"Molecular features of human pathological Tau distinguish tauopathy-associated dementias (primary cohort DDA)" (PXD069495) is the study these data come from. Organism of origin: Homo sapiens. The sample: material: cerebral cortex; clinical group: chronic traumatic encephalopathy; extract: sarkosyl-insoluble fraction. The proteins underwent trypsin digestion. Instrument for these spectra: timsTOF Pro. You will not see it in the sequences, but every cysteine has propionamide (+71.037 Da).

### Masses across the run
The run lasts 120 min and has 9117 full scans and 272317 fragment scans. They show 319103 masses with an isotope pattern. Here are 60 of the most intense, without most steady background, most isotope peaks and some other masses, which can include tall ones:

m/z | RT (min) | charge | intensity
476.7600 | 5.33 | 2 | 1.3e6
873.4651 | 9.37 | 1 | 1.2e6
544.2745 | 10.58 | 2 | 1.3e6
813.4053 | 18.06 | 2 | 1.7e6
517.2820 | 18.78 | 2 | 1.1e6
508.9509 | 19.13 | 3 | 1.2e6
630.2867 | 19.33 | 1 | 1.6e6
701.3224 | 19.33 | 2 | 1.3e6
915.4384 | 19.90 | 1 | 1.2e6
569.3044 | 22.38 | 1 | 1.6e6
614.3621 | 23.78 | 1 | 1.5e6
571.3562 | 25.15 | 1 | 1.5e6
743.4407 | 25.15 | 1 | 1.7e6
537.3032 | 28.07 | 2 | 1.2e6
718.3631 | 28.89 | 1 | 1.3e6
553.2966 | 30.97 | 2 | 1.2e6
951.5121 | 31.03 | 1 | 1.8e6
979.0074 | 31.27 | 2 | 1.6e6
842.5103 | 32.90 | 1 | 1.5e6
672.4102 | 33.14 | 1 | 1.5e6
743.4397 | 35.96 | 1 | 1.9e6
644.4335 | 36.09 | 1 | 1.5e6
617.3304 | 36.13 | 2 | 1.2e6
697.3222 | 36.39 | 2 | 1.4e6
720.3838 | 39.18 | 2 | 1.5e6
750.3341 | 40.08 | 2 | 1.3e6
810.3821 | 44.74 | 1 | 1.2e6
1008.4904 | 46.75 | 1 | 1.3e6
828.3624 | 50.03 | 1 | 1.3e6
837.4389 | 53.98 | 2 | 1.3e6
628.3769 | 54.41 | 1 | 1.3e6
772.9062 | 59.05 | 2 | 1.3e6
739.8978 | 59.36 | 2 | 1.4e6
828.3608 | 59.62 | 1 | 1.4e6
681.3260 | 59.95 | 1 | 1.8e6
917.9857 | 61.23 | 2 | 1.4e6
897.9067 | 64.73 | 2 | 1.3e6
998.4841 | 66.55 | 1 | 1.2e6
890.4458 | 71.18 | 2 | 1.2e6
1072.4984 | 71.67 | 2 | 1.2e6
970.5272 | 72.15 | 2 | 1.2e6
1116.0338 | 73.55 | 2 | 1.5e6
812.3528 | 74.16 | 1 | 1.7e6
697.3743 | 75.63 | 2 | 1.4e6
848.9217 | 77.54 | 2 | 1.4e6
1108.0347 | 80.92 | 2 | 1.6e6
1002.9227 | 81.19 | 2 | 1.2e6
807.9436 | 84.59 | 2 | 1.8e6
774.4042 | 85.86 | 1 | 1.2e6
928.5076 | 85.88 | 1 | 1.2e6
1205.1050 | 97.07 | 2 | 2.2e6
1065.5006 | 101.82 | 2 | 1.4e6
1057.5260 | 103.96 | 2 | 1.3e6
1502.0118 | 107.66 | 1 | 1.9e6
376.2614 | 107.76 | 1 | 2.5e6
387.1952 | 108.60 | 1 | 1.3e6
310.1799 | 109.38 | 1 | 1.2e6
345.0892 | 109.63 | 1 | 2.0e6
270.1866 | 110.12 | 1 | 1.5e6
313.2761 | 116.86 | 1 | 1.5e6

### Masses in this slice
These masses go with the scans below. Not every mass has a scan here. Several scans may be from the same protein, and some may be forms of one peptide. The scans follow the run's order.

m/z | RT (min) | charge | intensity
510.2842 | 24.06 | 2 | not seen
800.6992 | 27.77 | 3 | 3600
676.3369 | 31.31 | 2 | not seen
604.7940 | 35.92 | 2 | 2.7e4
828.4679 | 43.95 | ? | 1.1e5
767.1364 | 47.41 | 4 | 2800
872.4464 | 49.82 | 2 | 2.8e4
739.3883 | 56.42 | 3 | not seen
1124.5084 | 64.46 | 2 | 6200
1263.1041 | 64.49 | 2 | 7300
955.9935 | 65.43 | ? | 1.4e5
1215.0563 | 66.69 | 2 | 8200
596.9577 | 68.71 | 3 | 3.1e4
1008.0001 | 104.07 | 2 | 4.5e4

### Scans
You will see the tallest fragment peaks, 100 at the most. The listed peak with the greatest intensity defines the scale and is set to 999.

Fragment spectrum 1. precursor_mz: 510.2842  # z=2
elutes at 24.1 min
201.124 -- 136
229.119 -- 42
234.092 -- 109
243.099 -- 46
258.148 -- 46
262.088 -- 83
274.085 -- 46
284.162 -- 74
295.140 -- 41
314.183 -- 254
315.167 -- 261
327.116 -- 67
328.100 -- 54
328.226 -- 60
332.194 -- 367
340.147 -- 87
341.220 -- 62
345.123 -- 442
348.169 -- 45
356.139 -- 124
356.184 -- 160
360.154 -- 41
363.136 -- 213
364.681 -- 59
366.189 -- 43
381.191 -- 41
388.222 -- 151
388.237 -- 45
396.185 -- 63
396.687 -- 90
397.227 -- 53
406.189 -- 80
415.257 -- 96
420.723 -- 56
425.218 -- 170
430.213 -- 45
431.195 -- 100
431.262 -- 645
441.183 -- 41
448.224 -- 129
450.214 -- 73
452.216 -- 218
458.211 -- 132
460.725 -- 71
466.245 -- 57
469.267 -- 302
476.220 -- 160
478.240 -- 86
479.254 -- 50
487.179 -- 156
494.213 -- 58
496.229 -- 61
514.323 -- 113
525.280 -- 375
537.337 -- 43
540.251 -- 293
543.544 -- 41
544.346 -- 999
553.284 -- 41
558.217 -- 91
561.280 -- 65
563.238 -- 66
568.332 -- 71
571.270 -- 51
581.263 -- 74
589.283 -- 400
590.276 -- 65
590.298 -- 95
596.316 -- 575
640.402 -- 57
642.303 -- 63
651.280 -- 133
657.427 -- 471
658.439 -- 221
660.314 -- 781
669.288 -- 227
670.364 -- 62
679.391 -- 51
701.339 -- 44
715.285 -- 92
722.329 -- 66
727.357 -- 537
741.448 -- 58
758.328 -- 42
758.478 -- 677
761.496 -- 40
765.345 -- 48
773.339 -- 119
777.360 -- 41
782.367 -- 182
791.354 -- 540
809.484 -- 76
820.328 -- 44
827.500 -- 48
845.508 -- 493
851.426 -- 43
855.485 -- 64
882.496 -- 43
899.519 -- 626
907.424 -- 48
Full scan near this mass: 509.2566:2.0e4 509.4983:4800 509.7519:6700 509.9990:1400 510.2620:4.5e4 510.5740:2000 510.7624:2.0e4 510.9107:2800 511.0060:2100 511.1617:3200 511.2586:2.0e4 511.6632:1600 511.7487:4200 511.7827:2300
Explained peaks:
| m/z | ion |
|---|---|
| 332.194 | y3 +QGK |
| 431.262 | y4 +V |
| 544.346 | y5 +L |
| 657.427 | y6 +I |
| 758.478 | y7 +T |
| 845.508 | y8 +S |
| 262.088 | b2 +CS |
| 363.136 | b3 +T |
| 476.220 | b4 +I |
| 314.183 | y3-H2O |
| 315.167 | y3-NH3 |
| 640.402 | y6-NH3 |
| 741.448 | y7-NH3 |
| 827.500 | y8-H2O |
| 345.123 | b3-H2O |
| 458.211 | b4-H2O |
| 670.364 | b6-H2O |
| 234.092 | a2 |
| 448.224 | a4 |
| 328.226 | internal TIL |
| 341.220 | internal LVQ |
| 415.257 | internal STIL |
First choice: CSTILVQGK
ID confidence: near certain
Alternatives: none found

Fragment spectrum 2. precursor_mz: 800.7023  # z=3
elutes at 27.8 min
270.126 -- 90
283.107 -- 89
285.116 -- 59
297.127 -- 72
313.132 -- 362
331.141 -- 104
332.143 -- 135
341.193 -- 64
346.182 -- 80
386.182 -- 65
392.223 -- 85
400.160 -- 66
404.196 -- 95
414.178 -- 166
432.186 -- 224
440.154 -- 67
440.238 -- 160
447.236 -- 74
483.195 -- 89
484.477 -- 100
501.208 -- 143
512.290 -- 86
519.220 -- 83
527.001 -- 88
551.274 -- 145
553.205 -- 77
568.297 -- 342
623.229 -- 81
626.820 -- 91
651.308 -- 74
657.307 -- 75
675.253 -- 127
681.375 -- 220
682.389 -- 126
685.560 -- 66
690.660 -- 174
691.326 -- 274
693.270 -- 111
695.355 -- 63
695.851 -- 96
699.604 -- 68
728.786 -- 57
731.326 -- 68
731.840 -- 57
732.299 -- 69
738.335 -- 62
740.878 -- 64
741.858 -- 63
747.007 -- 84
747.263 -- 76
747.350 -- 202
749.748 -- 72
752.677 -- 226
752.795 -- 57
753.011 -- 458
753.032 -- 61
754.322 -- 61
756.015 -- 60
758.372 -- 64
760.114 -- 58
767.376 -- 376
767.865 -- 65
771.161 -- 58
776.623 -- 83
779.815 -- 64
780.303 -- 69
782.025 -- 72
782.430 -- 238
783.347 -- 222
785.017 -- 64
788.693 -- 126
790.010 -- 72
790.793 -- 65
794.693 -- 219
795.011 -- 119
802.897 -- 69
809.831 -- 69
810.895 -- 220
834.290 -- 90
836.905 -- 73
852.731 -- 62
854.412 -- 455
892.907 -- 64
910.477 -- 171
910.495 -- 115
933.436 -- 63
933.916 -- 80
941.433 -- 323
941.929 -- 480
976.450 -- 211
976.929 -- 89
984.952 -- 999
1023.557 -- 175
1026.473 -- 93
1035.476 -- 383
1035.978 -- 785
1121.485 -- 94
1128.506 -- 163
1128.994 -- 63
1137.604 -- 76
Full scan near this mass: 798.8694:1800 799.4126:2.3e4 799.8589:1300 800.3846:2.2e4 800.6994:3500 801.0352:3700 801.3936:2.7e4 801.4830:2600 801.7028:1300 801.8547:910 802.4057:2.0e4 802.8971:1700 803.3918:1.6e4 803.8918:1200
Explained peaks:
| m/z | ion |
|---|---|
| 440.238 | y3 +HQR |
| 568.297 | y4 +Q |
| 681.375 | y5 +I |
| 341.193 | y5^2 |
| 782.430 | y6 +T |
| 910.477 | y7 +Q |
| 1023.557 | y8 +I |
| 512.290 | y8^2 |
| 1137.604 | y9 +N |
| 626.820 | y10^2 +D |
| 695.355 | y11^2 +H |
| 767.376 | y13^2 +GS |
| 810.895 | y14^2 +S |
| 854.412 | y15^2 +S |
| 941.433 | y16^2 +C |
| 984.952 | y17^2 +S |
| 1035.476 | y18^2 +T |
| 1128.506 | y19^2 +W |
| 752.677 | y19^3 |
| 331.141 | b3 +GSW |
| 432.186 | b4 +T |
| 519.220 | b5 +S |
| 693.270 | b6 +C |
| 780.303 | b7 +S |
| 809.831 | b15^2 |
| 551.274 | y4-NH3 |
| 447.236 | y7-NH3^2 |
| 758.372 | y13-H2O^2 |
| 976.450 | y17-NH3^2 |
| 1026.473 | y18-H2O^2 |
| 313.132 | b3-H2O |
| 414.178 | b4-H2O |
| 501.208 | b5-H2O |
| 675.253 | b6-H2O |
| 623.229 | b12-H2O^2 |
| 404.196 | a4 |
| 794.693 | parent-H2O^3 |
| 795.011 | parent-NH3^3 |
| 695.851 | y11^2 M+1 |
| 753.011 | y19^3 M+1 |
| 941.929 | y16^2 M+1 |
| 1035.978 | y18^2 M+1 |
First choice: GSWTSCSSGSHDNIQTIQHQR
ID confidence: near certain
Alternatives: none found

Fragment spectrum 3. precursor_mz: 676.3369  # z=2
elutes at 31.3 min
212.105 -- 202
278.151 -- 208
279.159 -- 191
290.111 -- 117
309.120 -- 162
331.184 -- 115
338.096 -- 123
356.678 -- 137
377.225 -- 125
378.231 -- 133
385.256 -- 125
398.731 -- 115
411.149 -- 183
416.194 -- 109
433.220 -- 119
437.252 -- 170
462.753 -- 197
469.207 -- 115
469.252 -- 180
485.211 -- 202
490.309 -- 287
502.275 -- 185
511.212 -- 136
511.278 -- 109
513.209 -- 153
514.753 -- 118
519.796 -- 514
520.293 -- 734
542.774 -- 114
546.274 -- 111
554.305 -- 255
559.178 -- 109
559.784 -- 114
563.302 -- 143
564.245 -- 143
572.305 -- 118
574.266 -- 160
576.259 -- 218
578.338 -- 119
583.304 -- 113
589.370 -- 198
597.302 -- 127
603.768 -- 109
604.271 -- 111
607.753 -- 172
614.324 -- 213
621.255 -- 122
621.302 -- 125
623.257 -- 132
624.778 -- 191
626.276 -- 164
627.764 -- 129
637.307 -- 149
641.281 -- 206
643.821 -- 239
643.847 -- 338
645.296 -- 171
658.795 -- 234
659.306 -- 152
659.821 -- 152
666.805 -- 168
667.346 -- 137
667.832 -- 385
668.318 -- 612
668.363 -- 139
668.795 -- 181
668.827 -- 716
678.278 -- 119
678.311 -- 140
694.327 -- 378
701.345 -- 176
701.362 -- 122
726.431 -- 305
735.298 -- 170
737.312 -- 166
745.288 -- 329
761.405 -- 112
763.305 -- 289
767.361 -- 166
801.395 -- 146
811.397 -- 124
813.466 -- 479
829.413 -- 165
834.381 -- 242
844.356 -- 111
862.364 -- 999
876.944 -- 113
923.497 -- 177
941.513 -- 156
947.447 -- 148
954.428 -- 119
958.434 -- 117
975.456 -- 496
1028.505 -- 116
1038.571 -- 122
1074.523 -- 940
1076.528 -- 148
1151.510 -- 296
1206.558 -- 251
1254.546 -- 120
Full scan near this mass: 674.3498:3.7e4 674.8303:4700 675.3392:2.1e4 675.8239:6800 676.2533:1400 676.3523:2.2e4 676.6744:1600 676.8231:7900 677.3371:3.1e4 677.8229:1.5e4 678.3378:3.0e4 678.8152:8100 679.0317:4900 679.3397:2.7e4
Explained peaks:
| m/z | ion |
|---|---|
| 278.151 | y2 +MK |
| 377.225 | y3 +V |
| 490.309 | y4 +L |
| 589.370 | y5 +V |
| 726.431 | y6 +H |
| 813.466 | y7 +S |
| 941.513 | y8 +Q |
| 1038.571 | y9 +P |
| 519.796 | y9^2 |
| 563.302 | y10^2 +S |
| 411.149 | b4 |
| 763.305 | b7 +QSH |
| 862.364 | b8 +V |
| 975.456 | b9 +L |
| 1074.523 | b10 +V |
| 398.731 | y7-NH3^2 |
| 923.497 | y8-H2O |
| 462.753 | y8-NH3^2 |
| 511.278 | y9-NH3^2 |
| 554.305 | y10-H2O^2 |
| 745.288 | b7-H2O |
| 844.356 | b8-H2O |
| 958.434 | b9-NH3 |
| 735.298 | a7 |
| 667.832 | parent-NH3^2 |
| 437.252 | internal SHVL |
First choice: (-18.01)-EDSPQSHVLVMK
ID confidence: likely
Alternatives: none found

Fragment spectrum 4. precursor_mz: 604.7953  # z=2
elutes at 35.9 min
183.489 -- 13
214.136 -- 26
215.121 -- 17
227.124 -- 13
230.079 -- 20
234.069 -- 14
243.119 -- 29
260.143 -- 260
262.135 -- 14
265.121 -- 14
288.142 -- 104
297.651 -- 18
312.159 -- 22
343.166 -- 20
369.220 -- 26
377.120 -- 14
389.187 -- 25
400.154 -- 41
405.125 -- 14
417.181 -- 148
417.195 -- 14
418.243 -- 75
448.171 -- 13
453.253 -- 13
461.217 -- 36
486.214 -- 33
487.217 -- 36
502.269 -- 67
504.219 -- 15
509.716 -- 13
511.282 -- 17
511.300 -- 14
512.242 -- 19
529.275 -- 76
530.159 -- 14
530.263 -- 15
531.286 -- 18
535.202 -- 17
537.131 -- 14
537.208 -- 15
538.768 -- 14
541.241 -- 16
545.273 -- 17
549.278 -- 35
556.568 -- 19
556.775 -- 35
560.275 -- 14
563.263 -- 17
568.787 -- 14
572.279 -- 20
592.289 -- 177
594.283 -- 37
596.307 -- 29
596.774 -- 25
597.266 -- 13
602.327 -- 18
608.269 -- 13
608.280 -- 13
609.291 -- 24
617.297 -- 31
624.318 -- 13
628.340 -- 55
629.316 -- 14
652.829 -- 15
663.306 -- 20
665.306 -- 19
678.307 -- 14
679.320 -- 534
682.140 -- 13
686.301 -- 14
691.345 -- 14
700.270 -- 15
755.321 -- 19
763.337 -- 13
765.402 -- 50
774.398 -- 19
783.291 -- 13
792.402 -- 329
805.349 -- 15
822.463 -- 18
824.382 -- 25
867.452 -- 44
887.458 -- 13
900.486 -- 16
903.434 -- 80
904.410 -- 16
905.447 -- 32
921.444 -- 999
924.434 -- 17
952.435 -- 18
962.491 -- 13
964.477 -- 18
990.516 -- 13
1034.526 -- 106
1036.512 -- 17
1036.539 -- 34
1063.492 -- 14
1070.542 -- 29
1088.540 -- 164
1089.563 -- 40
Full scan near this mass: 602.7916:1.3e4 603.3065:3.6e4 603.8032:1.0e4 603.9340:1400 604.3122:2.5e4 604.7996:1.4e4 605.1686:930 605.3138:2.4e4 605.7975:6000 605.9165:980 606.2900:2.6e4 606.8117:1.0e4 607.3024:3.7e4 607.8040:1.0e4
Explained peaks:
| m/z | ion |
|---|---|
| 418.243 | y4 |
| 592.289 | y5 +C |
| 679.320 | y6 +S |
| 792.402 | y7 +L |
| 921.444 | y8 +E |
| 1034.526 | y9 +I |
| 288.142 | b2 +CI |
| 417.181 | b3 +E |
| 530.263 | b4 +L |
| 617.297 | b5 +S |
| 774.398 | y7-H2O |
| 903.434 | y8-H2O |
| 904.410 | y8-NH3 |
| 260.143 | a2 |
| 389.187 | a3 |
| 502.269 | a4 |
First choice: CIELSCGSVR
ID confidence: near certain
Alternatives: none found

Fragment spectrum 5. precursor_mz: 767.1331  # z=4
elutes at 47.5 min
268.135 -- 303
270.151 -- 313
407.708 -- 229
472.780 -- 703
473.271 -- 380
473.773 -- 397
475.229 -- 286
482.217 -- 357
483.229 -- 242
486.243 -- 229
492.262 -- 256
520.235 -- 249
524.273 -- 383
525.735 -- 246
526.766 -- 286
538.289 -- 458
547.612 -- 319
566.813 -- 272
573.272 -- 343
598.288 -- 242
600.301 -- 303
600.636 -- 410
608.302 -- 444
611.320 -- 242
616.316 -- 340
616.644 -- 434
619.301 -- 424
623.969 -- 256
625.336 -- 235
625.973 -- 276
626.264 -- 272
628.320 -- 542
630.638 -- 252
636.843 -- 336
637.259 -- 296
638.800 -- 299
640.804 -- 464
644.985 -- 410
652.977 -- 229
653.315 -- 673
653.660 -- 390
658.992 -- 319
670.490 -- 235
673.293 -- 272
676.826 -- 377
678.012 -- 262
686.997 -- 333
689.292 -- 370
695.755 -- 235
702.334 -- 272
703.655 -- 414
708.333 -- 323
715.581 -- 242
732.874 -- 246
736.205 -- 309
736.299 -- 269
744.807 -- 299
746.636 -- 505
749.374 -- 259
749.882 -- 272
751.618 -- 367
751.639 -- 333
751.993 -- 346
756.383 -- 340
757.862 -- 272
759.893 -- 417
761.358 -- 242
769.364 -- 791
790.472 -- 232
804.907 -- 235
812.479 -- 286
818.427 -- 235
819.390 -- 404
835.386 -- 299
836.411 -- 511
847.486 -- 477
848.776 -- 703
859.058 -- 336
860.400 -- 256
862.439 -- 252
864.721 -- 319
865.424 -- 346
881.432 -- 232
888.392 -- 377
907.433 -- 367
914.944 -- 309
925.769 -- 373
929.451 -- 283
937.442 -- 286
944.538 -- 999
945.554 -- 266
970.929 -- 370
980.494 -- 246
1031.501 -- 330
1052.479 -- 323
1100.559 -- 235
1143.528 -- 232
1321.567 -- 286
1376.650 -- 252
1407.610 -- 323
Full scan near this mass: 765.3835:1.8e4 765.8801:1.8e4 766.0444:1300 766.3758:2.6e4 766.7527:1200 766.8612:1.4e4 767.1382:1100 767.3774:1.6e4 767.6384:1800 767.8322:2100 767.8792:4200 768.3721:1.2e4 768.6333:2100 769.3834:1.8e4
Explained peaks:
| m/z | ion |
|---|---|
| 790.472 | y8 |
| 847.486 | y9 +G |
| 944.538 | y10 +P |
| 472.780 | y10^2 |
| 689.292 | b6 |
| 888.392 | b8 +AQ |
| 1143.528 | b11 +AAI |
| 640.804 | b12^2 +H |
| 732.874 | b14^2 +AL |
| 937.442 | b18^2 |
| 658.992 | b19^3 +T |
| 1052.479 | b20-H2O^2 |
First choice: FSSHTEAQAAIHALHGSQTM(+15.99)PGASSSLVVK
ID confidence: very likely
Alternatives: none found

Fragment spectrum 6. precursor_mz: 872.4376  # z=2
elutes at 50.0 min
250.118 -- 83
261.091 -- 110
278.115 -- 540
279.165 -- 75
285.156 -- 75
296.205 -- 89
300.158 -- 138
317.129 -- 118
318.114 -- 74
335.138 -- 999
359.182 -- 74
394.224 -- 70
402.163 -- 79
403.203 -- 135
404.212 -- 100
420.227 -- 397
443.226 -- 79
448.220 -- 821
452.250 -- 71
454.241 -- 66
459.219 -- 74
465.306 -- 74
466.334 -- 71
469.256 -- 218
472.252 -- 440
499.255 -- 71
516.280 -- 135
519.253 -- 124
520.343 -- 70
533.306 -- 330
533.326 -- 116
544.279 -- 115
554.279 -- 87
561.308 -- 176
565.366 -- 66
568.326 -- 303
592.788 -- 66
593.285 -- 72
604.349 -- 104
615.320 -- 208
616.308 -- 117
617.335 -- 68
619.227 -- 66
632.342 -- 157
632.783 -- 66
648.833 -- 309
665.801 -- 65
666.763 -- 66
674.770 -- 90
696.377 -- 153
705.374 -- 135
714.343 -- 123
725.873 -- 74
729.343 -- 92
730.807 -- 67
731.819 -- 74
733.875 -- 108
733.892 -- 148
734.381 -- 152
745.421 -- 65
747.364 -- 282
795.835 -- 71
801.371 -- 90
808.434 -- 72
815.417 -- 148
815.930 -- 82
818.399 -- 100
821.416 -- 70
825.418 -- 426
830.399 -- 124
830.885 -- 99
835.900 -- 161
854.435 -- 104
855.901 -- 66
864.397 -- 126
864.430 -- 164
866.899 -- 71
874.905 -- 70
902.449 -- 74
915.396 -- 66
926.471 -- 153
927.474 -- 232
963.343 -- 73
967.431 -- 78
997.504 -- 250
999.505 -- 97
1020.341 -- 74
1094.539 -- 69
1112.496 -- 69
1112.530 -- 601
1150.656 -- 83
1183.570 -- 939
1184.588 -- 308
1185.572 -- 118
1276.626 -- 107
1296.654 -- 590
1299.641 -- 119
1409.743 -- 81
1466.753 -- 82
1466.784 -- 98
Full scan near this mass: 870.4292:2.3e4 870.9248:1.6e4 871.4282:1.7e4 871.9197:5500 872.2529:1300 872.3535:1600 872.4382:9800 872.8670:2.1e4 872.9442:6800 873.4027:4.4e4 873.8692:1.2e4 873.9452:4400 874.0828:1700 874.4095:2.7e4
Explained peaks:
| m/z | ion |
|---|---|
| 469.256 | y4 |
| 568.326 | y5 +V |
| 696.377 | y6 +Q |
| 825.418 | y7 +E |
| 926.471 | y8 +T |
| 997.504 | y9 +A |
| 499.255 | y9^2 |
| 1112.530 | y10 +D |
| 1183.570 | y11 +A |
| 1296.654 | y12 +L |
| 648.833 | y12^2 |
| 1409.743 | y13 +I |
| 705.374 | y13^2 |
| 1466.753 | y14 +G |
| 733.892 | y14^2 |
| 815.417 | y15^2 +Y |
| 278.115 | b2 +NY |
| 335.138 | b3 +G |
| 448.220 | b4 +I |
| 561.308 | b5 +L |
| 632.342 | b6 +A |
| 747.364 | b7 +D |
| 818.399 | b8 +A |
| 394.224 | y3-H2O |
| 1094.539 | y10-H2O |
| 261.091 | b2-NH3 |
| 317.129 | b3-H2O |
| 318.114 | b3-NH3 |
| 544.279 | b5-NH3 |
| 615.320 | b6-NH3 |
| 729.343 | b7-H2O |
| 801.371 | b8-NH3 |
| 250.118 | a2 |
| 420.227 | a4 |
| 533.306 | a5 |
| 604.349 | a6 |
| 285.156 | internal QVG |
| 300.158 | internal LAD |
First choice: NYGILADATEQVGQHK
ID confidence: near certain
Alternatives: none found

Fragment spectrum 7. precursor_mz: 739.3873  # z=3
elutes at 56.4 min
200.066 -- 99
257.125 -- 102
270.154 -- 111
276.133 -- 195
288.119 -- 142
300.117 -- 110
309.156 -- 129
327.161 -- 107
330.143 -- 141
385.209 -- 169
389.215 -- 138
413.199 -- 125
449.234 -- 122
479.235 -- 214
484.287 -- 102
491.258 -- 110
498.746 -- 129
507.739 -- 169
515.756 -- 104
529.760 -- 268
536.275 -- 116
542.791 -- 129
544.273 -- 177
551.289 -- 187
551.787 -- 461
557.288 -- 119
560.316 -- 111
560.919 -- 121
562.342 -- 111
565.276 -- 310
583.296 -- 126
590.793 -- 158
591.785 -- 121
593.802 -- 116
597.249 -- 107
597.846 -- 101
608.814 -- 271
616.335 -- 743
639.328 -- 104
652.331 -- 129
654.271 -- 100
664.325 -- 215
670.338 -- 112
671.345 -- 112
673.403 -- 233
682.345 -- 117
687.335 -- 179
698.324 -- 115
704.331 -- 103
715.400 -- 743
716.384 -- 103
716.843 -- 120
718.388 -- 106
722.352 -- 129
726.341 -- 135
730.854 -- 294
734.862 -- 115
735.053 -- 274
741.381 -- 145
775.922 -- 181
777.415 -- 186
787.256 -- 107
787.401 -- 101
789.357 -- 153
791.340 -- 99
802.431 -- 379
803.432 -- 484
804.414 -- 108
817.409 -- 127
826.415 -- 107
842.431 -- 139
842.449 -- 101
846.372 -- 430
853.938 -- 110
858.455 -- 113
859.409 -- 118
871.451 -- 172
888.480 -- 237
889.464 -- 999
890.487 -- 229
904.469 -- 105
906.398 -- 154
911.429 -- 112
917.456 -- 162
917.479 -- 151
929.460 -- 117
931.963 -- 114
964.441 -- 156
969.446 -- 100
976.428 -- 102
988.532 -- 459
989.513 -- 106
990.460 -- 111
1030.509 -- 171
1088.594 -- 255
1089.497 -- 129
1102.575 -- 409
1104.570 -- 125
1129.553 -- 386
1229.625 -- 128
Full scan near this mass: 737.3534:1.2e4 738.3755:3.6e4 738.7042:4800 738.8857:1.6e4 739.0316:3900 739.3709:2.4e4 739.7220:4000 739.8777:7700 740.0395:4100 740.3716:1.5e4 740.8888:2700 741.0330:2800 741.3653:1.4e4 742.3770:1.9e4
Explained peaks:
| m/z | ion |
|---|---|
| 449.234 | y3 +HHR |
| 536.275 | y4 +S |
| 664.325 | y5 +Q |
| 777.415 | y6 +L |
| 389.215 | y6^2 |
| 890.487 | y7 +L |
| 1102.575 | y9 +PD |
| 551.787 | y9^2 |
| 608.814 | y10^2 +N |
| 652.331 | y11^2 +S |
| 542.791 | y9-H2O^2 |
| 687.335 | y12-NH3^2 |
| 730.854 | y13-NH3^2 |
| 787.401 | y14-NH3^2 |
First choice: ALPVSGTLSSSNPDLLQSHHR
ID confidence: very likely
Alternatives: none found

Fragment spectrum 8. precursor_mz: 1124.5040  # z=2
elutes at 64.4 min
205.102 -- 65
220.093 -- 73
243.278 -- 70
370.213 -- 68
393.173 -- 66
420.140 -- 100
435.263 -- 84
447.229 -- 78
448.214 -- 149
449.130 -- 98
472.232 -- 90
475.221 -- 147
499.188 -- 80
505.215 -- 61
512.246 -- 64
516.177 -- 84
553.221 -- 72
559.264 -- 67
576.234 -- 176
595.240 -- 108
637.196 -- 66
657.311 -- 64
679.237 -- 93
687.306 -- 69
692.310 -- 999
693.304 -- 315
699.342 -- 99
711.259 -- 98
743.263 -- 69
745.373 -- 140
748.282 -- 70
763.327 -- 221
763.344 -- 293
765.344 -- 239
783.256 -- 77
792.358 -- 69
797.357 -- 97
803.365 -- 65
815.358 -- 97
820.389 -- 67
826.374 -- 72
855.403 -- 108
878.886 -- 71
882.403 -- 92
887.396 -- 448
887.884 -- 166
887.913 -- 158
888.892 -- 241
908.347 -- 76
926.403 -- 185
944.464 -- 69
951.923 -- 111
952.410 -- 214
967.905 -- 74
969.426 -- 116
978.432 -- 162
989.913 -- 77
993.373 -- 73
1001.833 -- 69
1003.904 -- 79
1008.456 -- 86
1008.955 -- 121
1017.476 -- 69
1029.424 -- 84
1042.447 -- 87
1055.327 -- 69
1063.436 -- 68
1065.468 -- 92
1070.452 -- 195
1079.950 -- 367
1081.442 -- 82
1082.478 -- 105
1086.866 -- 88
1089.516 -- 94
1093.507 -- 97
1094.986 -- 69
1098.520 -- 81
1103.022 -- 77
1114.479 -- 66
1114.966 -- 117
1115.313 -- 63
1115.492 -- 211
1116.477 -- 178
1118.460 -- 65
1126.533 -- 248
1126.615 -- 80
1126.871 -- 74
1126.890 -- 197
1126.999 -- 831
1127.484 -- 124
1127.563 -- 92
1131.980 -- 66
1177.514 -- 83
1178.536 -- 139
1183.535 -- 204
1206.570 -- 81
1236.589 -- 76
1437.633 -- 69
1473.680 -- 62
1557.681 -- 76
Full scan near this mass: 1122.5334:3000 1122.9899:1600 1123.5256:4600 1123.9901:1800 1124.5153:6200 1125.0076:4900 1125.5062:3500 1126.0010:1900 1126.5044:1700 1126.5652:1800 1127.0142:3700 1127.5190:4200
Explained peaks:
| m/z | ion |
|---|---|
| 448.214 | y4 |
| 595.240 | y5 +M(+15.99) |
| 692.310 | y6 +P |
| 763.344 | y7 +A |
| 926.403 | y8 +Y |
| 1070.452 | y10 +GS |
| 1183.535 | y11 +L |
| 887.396 | y16^2 |
| 951.923 | y17^2 +E |
| 1008.456 | y18^2 +I |
| 475.221 | b4 |
| 687.306 | b6 +PD |
| 815.358 | b7 +Q |
| 978.432 | b8 +Y |
| 1065.468 | b9 +S |
| 1178.536 | b10 +L |
| 699.342 | y7-CH4SO |
| 1206.570 | y12-CH4SO |
| 878.886 | y16-NH3^2 |
| 797.357 | b7-H2O |
| 205.102 | a2 |
| 447.229 | a4 |
| 1115.492 | parent-H2O^2 |
| 1008.955 | y18^2 M+1 |
First choice: TMIEPDQYSLGSYAPM(+15.99)SEGR
ID confidence: near certain
Alternatives: none found

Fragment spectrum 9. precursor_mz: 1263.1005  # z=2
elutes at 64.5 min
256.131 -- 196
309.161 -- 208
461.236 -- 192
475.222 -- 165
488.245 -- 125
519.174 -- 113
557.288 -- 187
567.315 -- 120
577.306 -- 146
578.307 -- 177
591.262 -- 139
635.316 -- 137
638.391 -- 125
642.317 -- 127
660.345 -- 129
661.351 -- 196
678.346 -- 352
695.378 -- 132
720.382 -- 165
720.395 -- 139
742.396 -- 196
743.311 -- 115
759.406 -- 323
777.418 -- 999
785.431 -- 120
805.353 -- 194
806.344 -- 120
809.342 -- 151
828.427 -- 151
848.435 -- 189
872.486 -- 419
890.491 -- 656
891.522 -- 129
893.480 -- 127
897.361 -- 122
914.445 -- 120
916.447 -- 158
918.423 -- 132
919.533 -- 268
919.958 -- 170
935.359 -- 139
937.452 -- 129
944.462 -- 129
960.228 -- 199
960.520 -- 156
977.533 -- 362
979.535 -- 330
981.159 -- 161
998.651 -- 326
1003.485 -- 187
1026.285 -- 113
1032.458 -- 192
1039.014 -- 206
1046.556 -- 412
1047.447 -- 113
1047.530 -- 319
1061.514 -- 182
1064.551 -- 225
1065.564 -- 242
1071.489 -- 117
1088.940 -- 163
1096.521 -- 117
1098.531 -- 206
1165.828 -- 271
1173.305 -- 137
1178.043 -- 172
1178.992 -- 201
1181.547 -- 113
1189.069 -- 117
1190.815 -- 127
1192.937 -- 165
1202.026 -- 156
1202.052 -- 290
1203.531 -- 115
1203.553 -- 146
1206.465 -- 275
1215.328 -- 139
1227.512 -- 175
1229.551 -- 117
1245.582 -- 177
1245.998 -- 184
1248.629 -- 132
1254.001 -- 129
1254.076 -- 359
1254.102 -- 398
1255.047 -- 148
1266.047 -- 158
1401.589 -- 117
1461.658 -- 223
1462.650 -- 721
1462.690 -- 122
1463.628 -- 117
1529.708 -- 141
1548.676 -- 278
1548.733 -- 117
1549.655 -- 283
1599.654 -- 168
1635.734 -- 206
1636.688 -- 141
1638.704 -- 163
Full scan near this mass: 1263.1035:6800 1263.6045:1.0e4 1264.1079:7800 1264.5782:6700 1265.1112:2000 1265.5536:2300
Explained peaks:
| m/z | ion |
|---|---|
| 475.222 | y4 |
| 805.353 | y7 +SQD |
| 918.423 | y8 +L |
| 1461.658 | y13 |
| 1548.676 | y14 +S |
| 1635.734 | y15 +S |
| 1096.521 | y21^2 |
| 1178.043 | y22^2 +Y |
| 577.306 | b6 |
| 678.346 | b7 +T |
| 777.418 | b8 +V |
| 890.491 | b9 +I |
| 977.533 | b10 +S |
| 1064.551 | b11 +S |
| 1248.629 | b13 +PS |
| 809.342 | y15-H2O^2 |
| 488.245 | b5-H2O |
| 660.345 | b7-H2O |
| 759.406 | b8-H2O |
| 872.486 | b9-H2O |
| 1046.556 | b11-H2O |
| 1254.102 | parent-H2O^2 |
| 1065.564 | b11 M+1 |
First choice: GLYATATVISSPSTEELSQDQGDR
ID confidence: near certain
Alternatives: none found

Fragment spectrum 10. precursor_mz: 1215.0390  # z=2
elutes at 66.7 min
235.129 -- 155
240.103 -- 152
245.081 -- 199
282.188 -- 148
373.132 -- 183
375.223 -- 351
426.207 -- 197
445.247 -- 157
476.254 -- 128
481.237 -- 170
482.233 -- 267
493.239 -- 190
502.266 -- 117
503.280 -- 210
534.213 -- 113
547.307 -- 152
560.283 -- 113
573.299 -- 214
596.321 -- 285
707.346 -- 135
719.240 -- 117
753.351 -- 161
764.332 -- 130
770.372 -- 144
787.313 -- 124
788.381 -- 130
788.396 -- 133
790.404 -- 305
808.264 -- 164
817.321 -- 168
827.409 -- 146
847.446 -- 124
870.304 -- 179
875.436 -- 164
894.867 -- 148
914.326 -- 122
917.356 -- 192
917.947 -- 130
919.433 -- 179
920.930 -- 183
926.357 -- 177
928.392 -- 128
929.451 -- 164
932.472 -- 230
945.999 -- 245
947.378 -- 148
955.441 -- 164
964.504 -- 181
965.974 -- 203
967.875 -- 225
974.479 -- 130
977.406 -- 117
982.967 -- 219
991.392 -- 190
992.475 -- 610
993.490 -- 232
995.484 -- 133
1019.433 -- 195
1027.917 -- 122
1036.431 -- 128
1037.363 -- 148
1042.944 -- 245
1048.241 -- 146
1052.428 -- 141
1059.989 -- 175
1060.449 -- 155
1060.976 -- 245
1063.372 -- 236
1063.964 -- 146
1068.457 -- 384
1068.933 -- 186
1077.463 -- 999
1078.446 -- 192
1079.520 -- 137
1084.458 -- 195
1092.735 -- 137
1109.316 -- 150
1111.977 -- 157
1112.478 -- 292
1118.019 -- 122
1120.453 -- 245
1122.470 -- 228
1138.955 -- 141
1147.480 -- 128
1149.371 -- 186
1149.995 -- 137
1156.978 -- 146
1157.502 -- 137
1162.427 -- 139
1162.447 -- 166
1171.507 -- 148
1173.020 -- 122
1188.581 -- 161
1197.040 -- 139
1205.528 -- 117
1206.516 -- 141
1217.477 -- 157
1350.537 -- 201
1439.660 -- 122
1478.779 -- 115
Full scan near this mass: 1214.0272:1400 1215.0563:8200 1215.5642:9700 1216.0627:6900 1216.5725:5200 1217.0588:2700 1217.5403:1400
Explained peaks:
| m/z | ion |
|---|---|
| 375.223 | y4 |
| 503.280 | y5 +Q |
| 1120.453 | y10 |
| 1350.537 | y12 +TE |
| 445.247 | b4 |
| 573.299 | b5 +Q |
| 788.396 | b7 +SQ |
| 992.475 | b9 +GF |
| 1079.520 | b10 +S |
| 770.372 | b7-H2O |
| 827.409 | b8-H2O |
| 974.479 | b9-H2O |
| 1206.516 | parent-NH3^2 |
First choice: LAPYQSQGFSTEEDEDEQVSAV
ID confidence: very likely
Alternatives: none found

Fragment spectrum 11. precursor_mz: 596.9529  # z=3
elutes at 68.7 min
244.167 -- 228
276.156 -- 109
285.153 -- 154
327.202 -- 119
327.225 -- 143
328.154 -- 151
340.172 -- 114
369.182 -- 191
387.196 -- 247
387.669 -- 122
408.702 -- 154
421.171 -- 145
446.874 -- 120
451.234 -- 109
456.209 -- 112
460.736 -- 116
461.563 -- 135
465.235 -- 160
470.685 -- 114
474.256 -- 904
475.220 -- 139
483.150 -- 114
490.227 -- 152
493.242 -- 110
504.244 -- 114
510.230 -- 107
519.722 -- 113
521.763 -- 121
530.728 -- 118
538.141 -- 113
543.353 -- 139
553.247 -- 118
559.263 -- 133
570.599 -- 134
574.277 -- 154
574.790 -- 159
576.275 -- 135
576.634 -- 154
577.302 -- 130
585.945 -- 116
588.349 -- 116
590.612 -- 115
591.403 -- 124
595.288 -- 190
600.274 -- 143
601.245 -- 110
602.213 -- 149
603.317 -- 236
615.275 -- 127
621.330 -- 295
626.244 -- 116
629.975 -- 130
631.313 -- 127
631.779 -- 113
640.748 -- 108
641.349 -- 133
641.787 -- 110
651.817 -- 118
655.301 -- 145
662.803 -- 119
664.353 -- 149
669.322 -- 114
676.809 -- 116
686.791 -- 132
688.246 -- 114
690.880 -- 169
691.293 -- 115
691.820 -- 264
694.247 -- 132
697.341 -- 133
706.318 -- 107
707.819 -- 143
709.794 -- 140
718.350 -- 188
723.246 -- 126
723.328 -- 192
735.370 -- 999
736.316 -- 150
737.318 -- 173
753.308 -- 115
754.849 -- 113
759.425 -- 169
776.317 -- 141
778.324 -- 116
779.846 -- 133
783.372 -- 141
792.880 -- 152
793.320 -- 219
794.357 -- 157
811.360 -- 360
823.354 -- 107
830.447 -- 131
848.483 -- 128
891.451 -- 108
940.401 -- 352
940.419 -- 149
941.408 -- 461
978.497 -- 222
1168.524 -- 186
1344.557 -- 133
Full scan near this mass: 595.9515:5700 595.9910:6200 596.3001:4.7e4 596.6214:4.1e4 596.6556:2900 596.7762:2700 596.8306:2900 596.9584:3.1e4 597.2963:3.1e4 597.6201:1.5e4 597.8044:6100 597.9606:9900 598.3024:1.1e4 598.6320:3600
Explained peaks:
| m/z | ion |
|---|---|
| 276.156 | y2 +EK |
| 474.256 | y4 +PT |
| 621.330 | y5 +F |
| 735.370 | y6 +N |
| 595.288 | b5 |
| 811.360 | b7 +TD |
| 940.401 | b8 +E |
| 706.318 | b12^2 |
| 603.317 | y5-H2O |
| 718.350 | y6-NH3 |
| 830.447 | y7-H2O |
| 783.372 | y13-H2O^2 |
| 590.612 | parent-H2O^3 |
| 475.220 | internal FPTE |
| 504.244 | internal ELNF |
| 941.408 | b8 M+1 |
First choice: GFKFDTDELNFPTEK via the M+1 peak
ID confidence: long shot
Alternatives: GFKFDTDELN(+0.98)FPTEK, long shot
The 1 Da shift has two readings: isotope or deamidation.

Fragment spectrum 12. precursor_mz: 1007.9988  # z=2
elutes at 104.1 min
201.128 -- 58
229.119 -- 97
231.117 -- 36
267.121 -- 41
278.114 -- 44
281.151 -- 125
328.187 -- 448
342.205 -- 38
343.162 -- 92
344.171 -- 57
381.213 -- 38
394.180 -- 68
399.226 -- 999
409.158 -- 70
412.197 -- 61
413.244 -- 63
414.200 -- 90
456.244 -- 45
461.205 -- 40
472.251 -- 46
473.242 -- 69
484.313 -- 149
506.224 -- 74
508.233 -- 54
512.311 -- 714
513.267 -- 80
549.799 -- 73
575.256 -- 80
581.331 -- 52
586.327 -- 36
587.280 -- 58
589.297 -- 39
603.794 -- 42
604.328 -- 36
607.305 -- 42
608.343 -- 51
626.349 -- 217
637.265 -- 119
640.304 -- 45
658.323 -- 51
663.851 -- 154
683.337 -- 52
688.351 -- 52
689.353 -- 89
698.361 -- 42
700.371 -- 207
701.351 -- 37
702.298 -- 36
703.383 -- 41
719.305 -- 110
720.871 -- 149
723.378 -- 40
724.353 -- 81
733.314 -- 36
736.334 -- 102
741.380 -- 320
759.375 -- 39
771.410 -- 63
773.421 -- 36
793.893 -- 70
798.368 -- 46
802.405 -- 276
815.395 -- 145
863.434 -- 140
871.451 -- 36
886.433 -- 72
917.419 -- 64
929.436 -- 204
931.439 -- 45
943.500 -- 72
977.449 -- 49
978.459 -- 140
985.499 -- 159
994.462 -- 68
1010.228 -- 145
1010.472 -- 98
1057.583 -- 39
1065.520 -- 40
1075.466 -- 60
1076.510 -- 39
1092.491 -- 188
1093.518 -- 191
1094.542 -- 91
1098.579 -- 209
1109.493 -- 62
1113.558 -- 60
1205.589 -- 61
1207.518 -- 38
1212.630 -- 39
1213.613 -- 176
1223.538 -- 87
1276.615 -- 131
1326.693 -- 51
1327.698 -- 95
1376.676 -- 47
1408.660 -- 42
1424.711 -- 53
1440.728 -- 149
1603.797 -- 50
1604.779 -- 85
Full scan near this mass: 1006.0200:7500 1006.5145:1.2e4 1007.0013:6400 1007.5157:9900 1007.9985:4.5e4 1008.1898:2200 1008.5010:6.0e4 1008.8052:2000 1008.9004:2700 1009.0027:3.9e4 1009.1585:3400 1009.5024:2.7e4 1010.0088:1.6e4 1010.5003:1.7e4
Explained peaks:
| m/z | ion |
|---|---|
| 456.244 | y4 |
| 513.267 | y5 +G |
| 701.351 | y7 +TS |
| 802.405 | y8 +T |
| 917.419 | y9 +D |
| 229.119 | b2 +VE |
| 342.205 | b3 +I |
| 399.226 | b4 +G |
| 1098.579 | b10 |
| 549.799 | b10^2 |
| 1213.613 | b11 +D |
| 607.305 | b11^2 |
| 886.433 | b17^2 |
| 683.337 | y7-H2O |
| 381.213 | b4-H2O |
First choice: VEIGQKRASEDTTSGS(+27.99)PPK
ID confidence: very likely
Alternatives: none found

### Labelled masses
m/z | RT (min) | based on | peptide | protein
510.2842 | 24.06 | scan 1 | CSTILVQGK | ATP1A2
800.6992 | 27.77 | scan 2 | GSWTSCSSGSHDNIQTIQHQR | RAPGEF2
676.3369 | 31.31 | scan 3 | (-18.01)-EDSPQSHVLVMK (uncertain) | ATP1A2, if the peptide is right
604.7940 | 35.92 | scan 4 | CIELSCGSVR | ATP1A2
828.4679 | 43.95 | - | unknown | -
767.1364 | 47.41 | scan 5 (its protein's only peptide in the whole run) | FSSHTEAQAAIHALHGSQTM(+15.99)PGASSSLVVK | CELF5 (rests on one peptide)
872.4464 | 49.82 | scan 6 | NYGILADATEQVGQHK | API5
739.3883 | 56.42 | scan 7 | ALPVSGTLSSSNPDLLQSHHR | RAPGEF2
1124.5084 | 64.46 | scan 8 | TMIEPDQYSLGSYAPM(+15.99)SEGR | RAPGEF2
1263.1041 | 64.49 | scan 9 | GLYATATVISSPSTEELSQDQGDR | RAPGEF2
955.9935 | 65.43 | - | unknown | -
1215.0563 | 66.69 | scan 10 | LAPYQSQGFSTEEDEDEQVSAV | RAPGEF2
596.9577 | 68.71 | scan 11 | GFKFDTDELNFPTEK via the M+1 peak (only a guess) | ATP1A2, if the peptide is right
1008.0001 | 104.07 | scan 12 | VEIGQKRASEDTTSGS(+27.99)PPK | API5

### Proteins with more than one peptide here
- Scans 1 and 4: 2 peptides of Sodium/potassium-transporting ATPase subunit alpha-2 (ATP1A2, P50993). These scans cover residues 457-466 and 515-523 of its 1020 residues. Scans 3 and 11 may belong here too.
- Scans 2, 7, 8, 9 and 10: 5 peptides of Rap guanine nucleotide exchange factor 2 (RAPGEF2, Q9Y4G8). These scans cover residues 575-595, 1193-1236, 1247-1267 and 1478-1499 of its 1499 residues.
- Scans 6 and 12: 2 peptides of Apoptosis inhibitor 5 (API5, Q9BZZ5). These scans cover residues 10-25 and 449-467 of its 524 residues.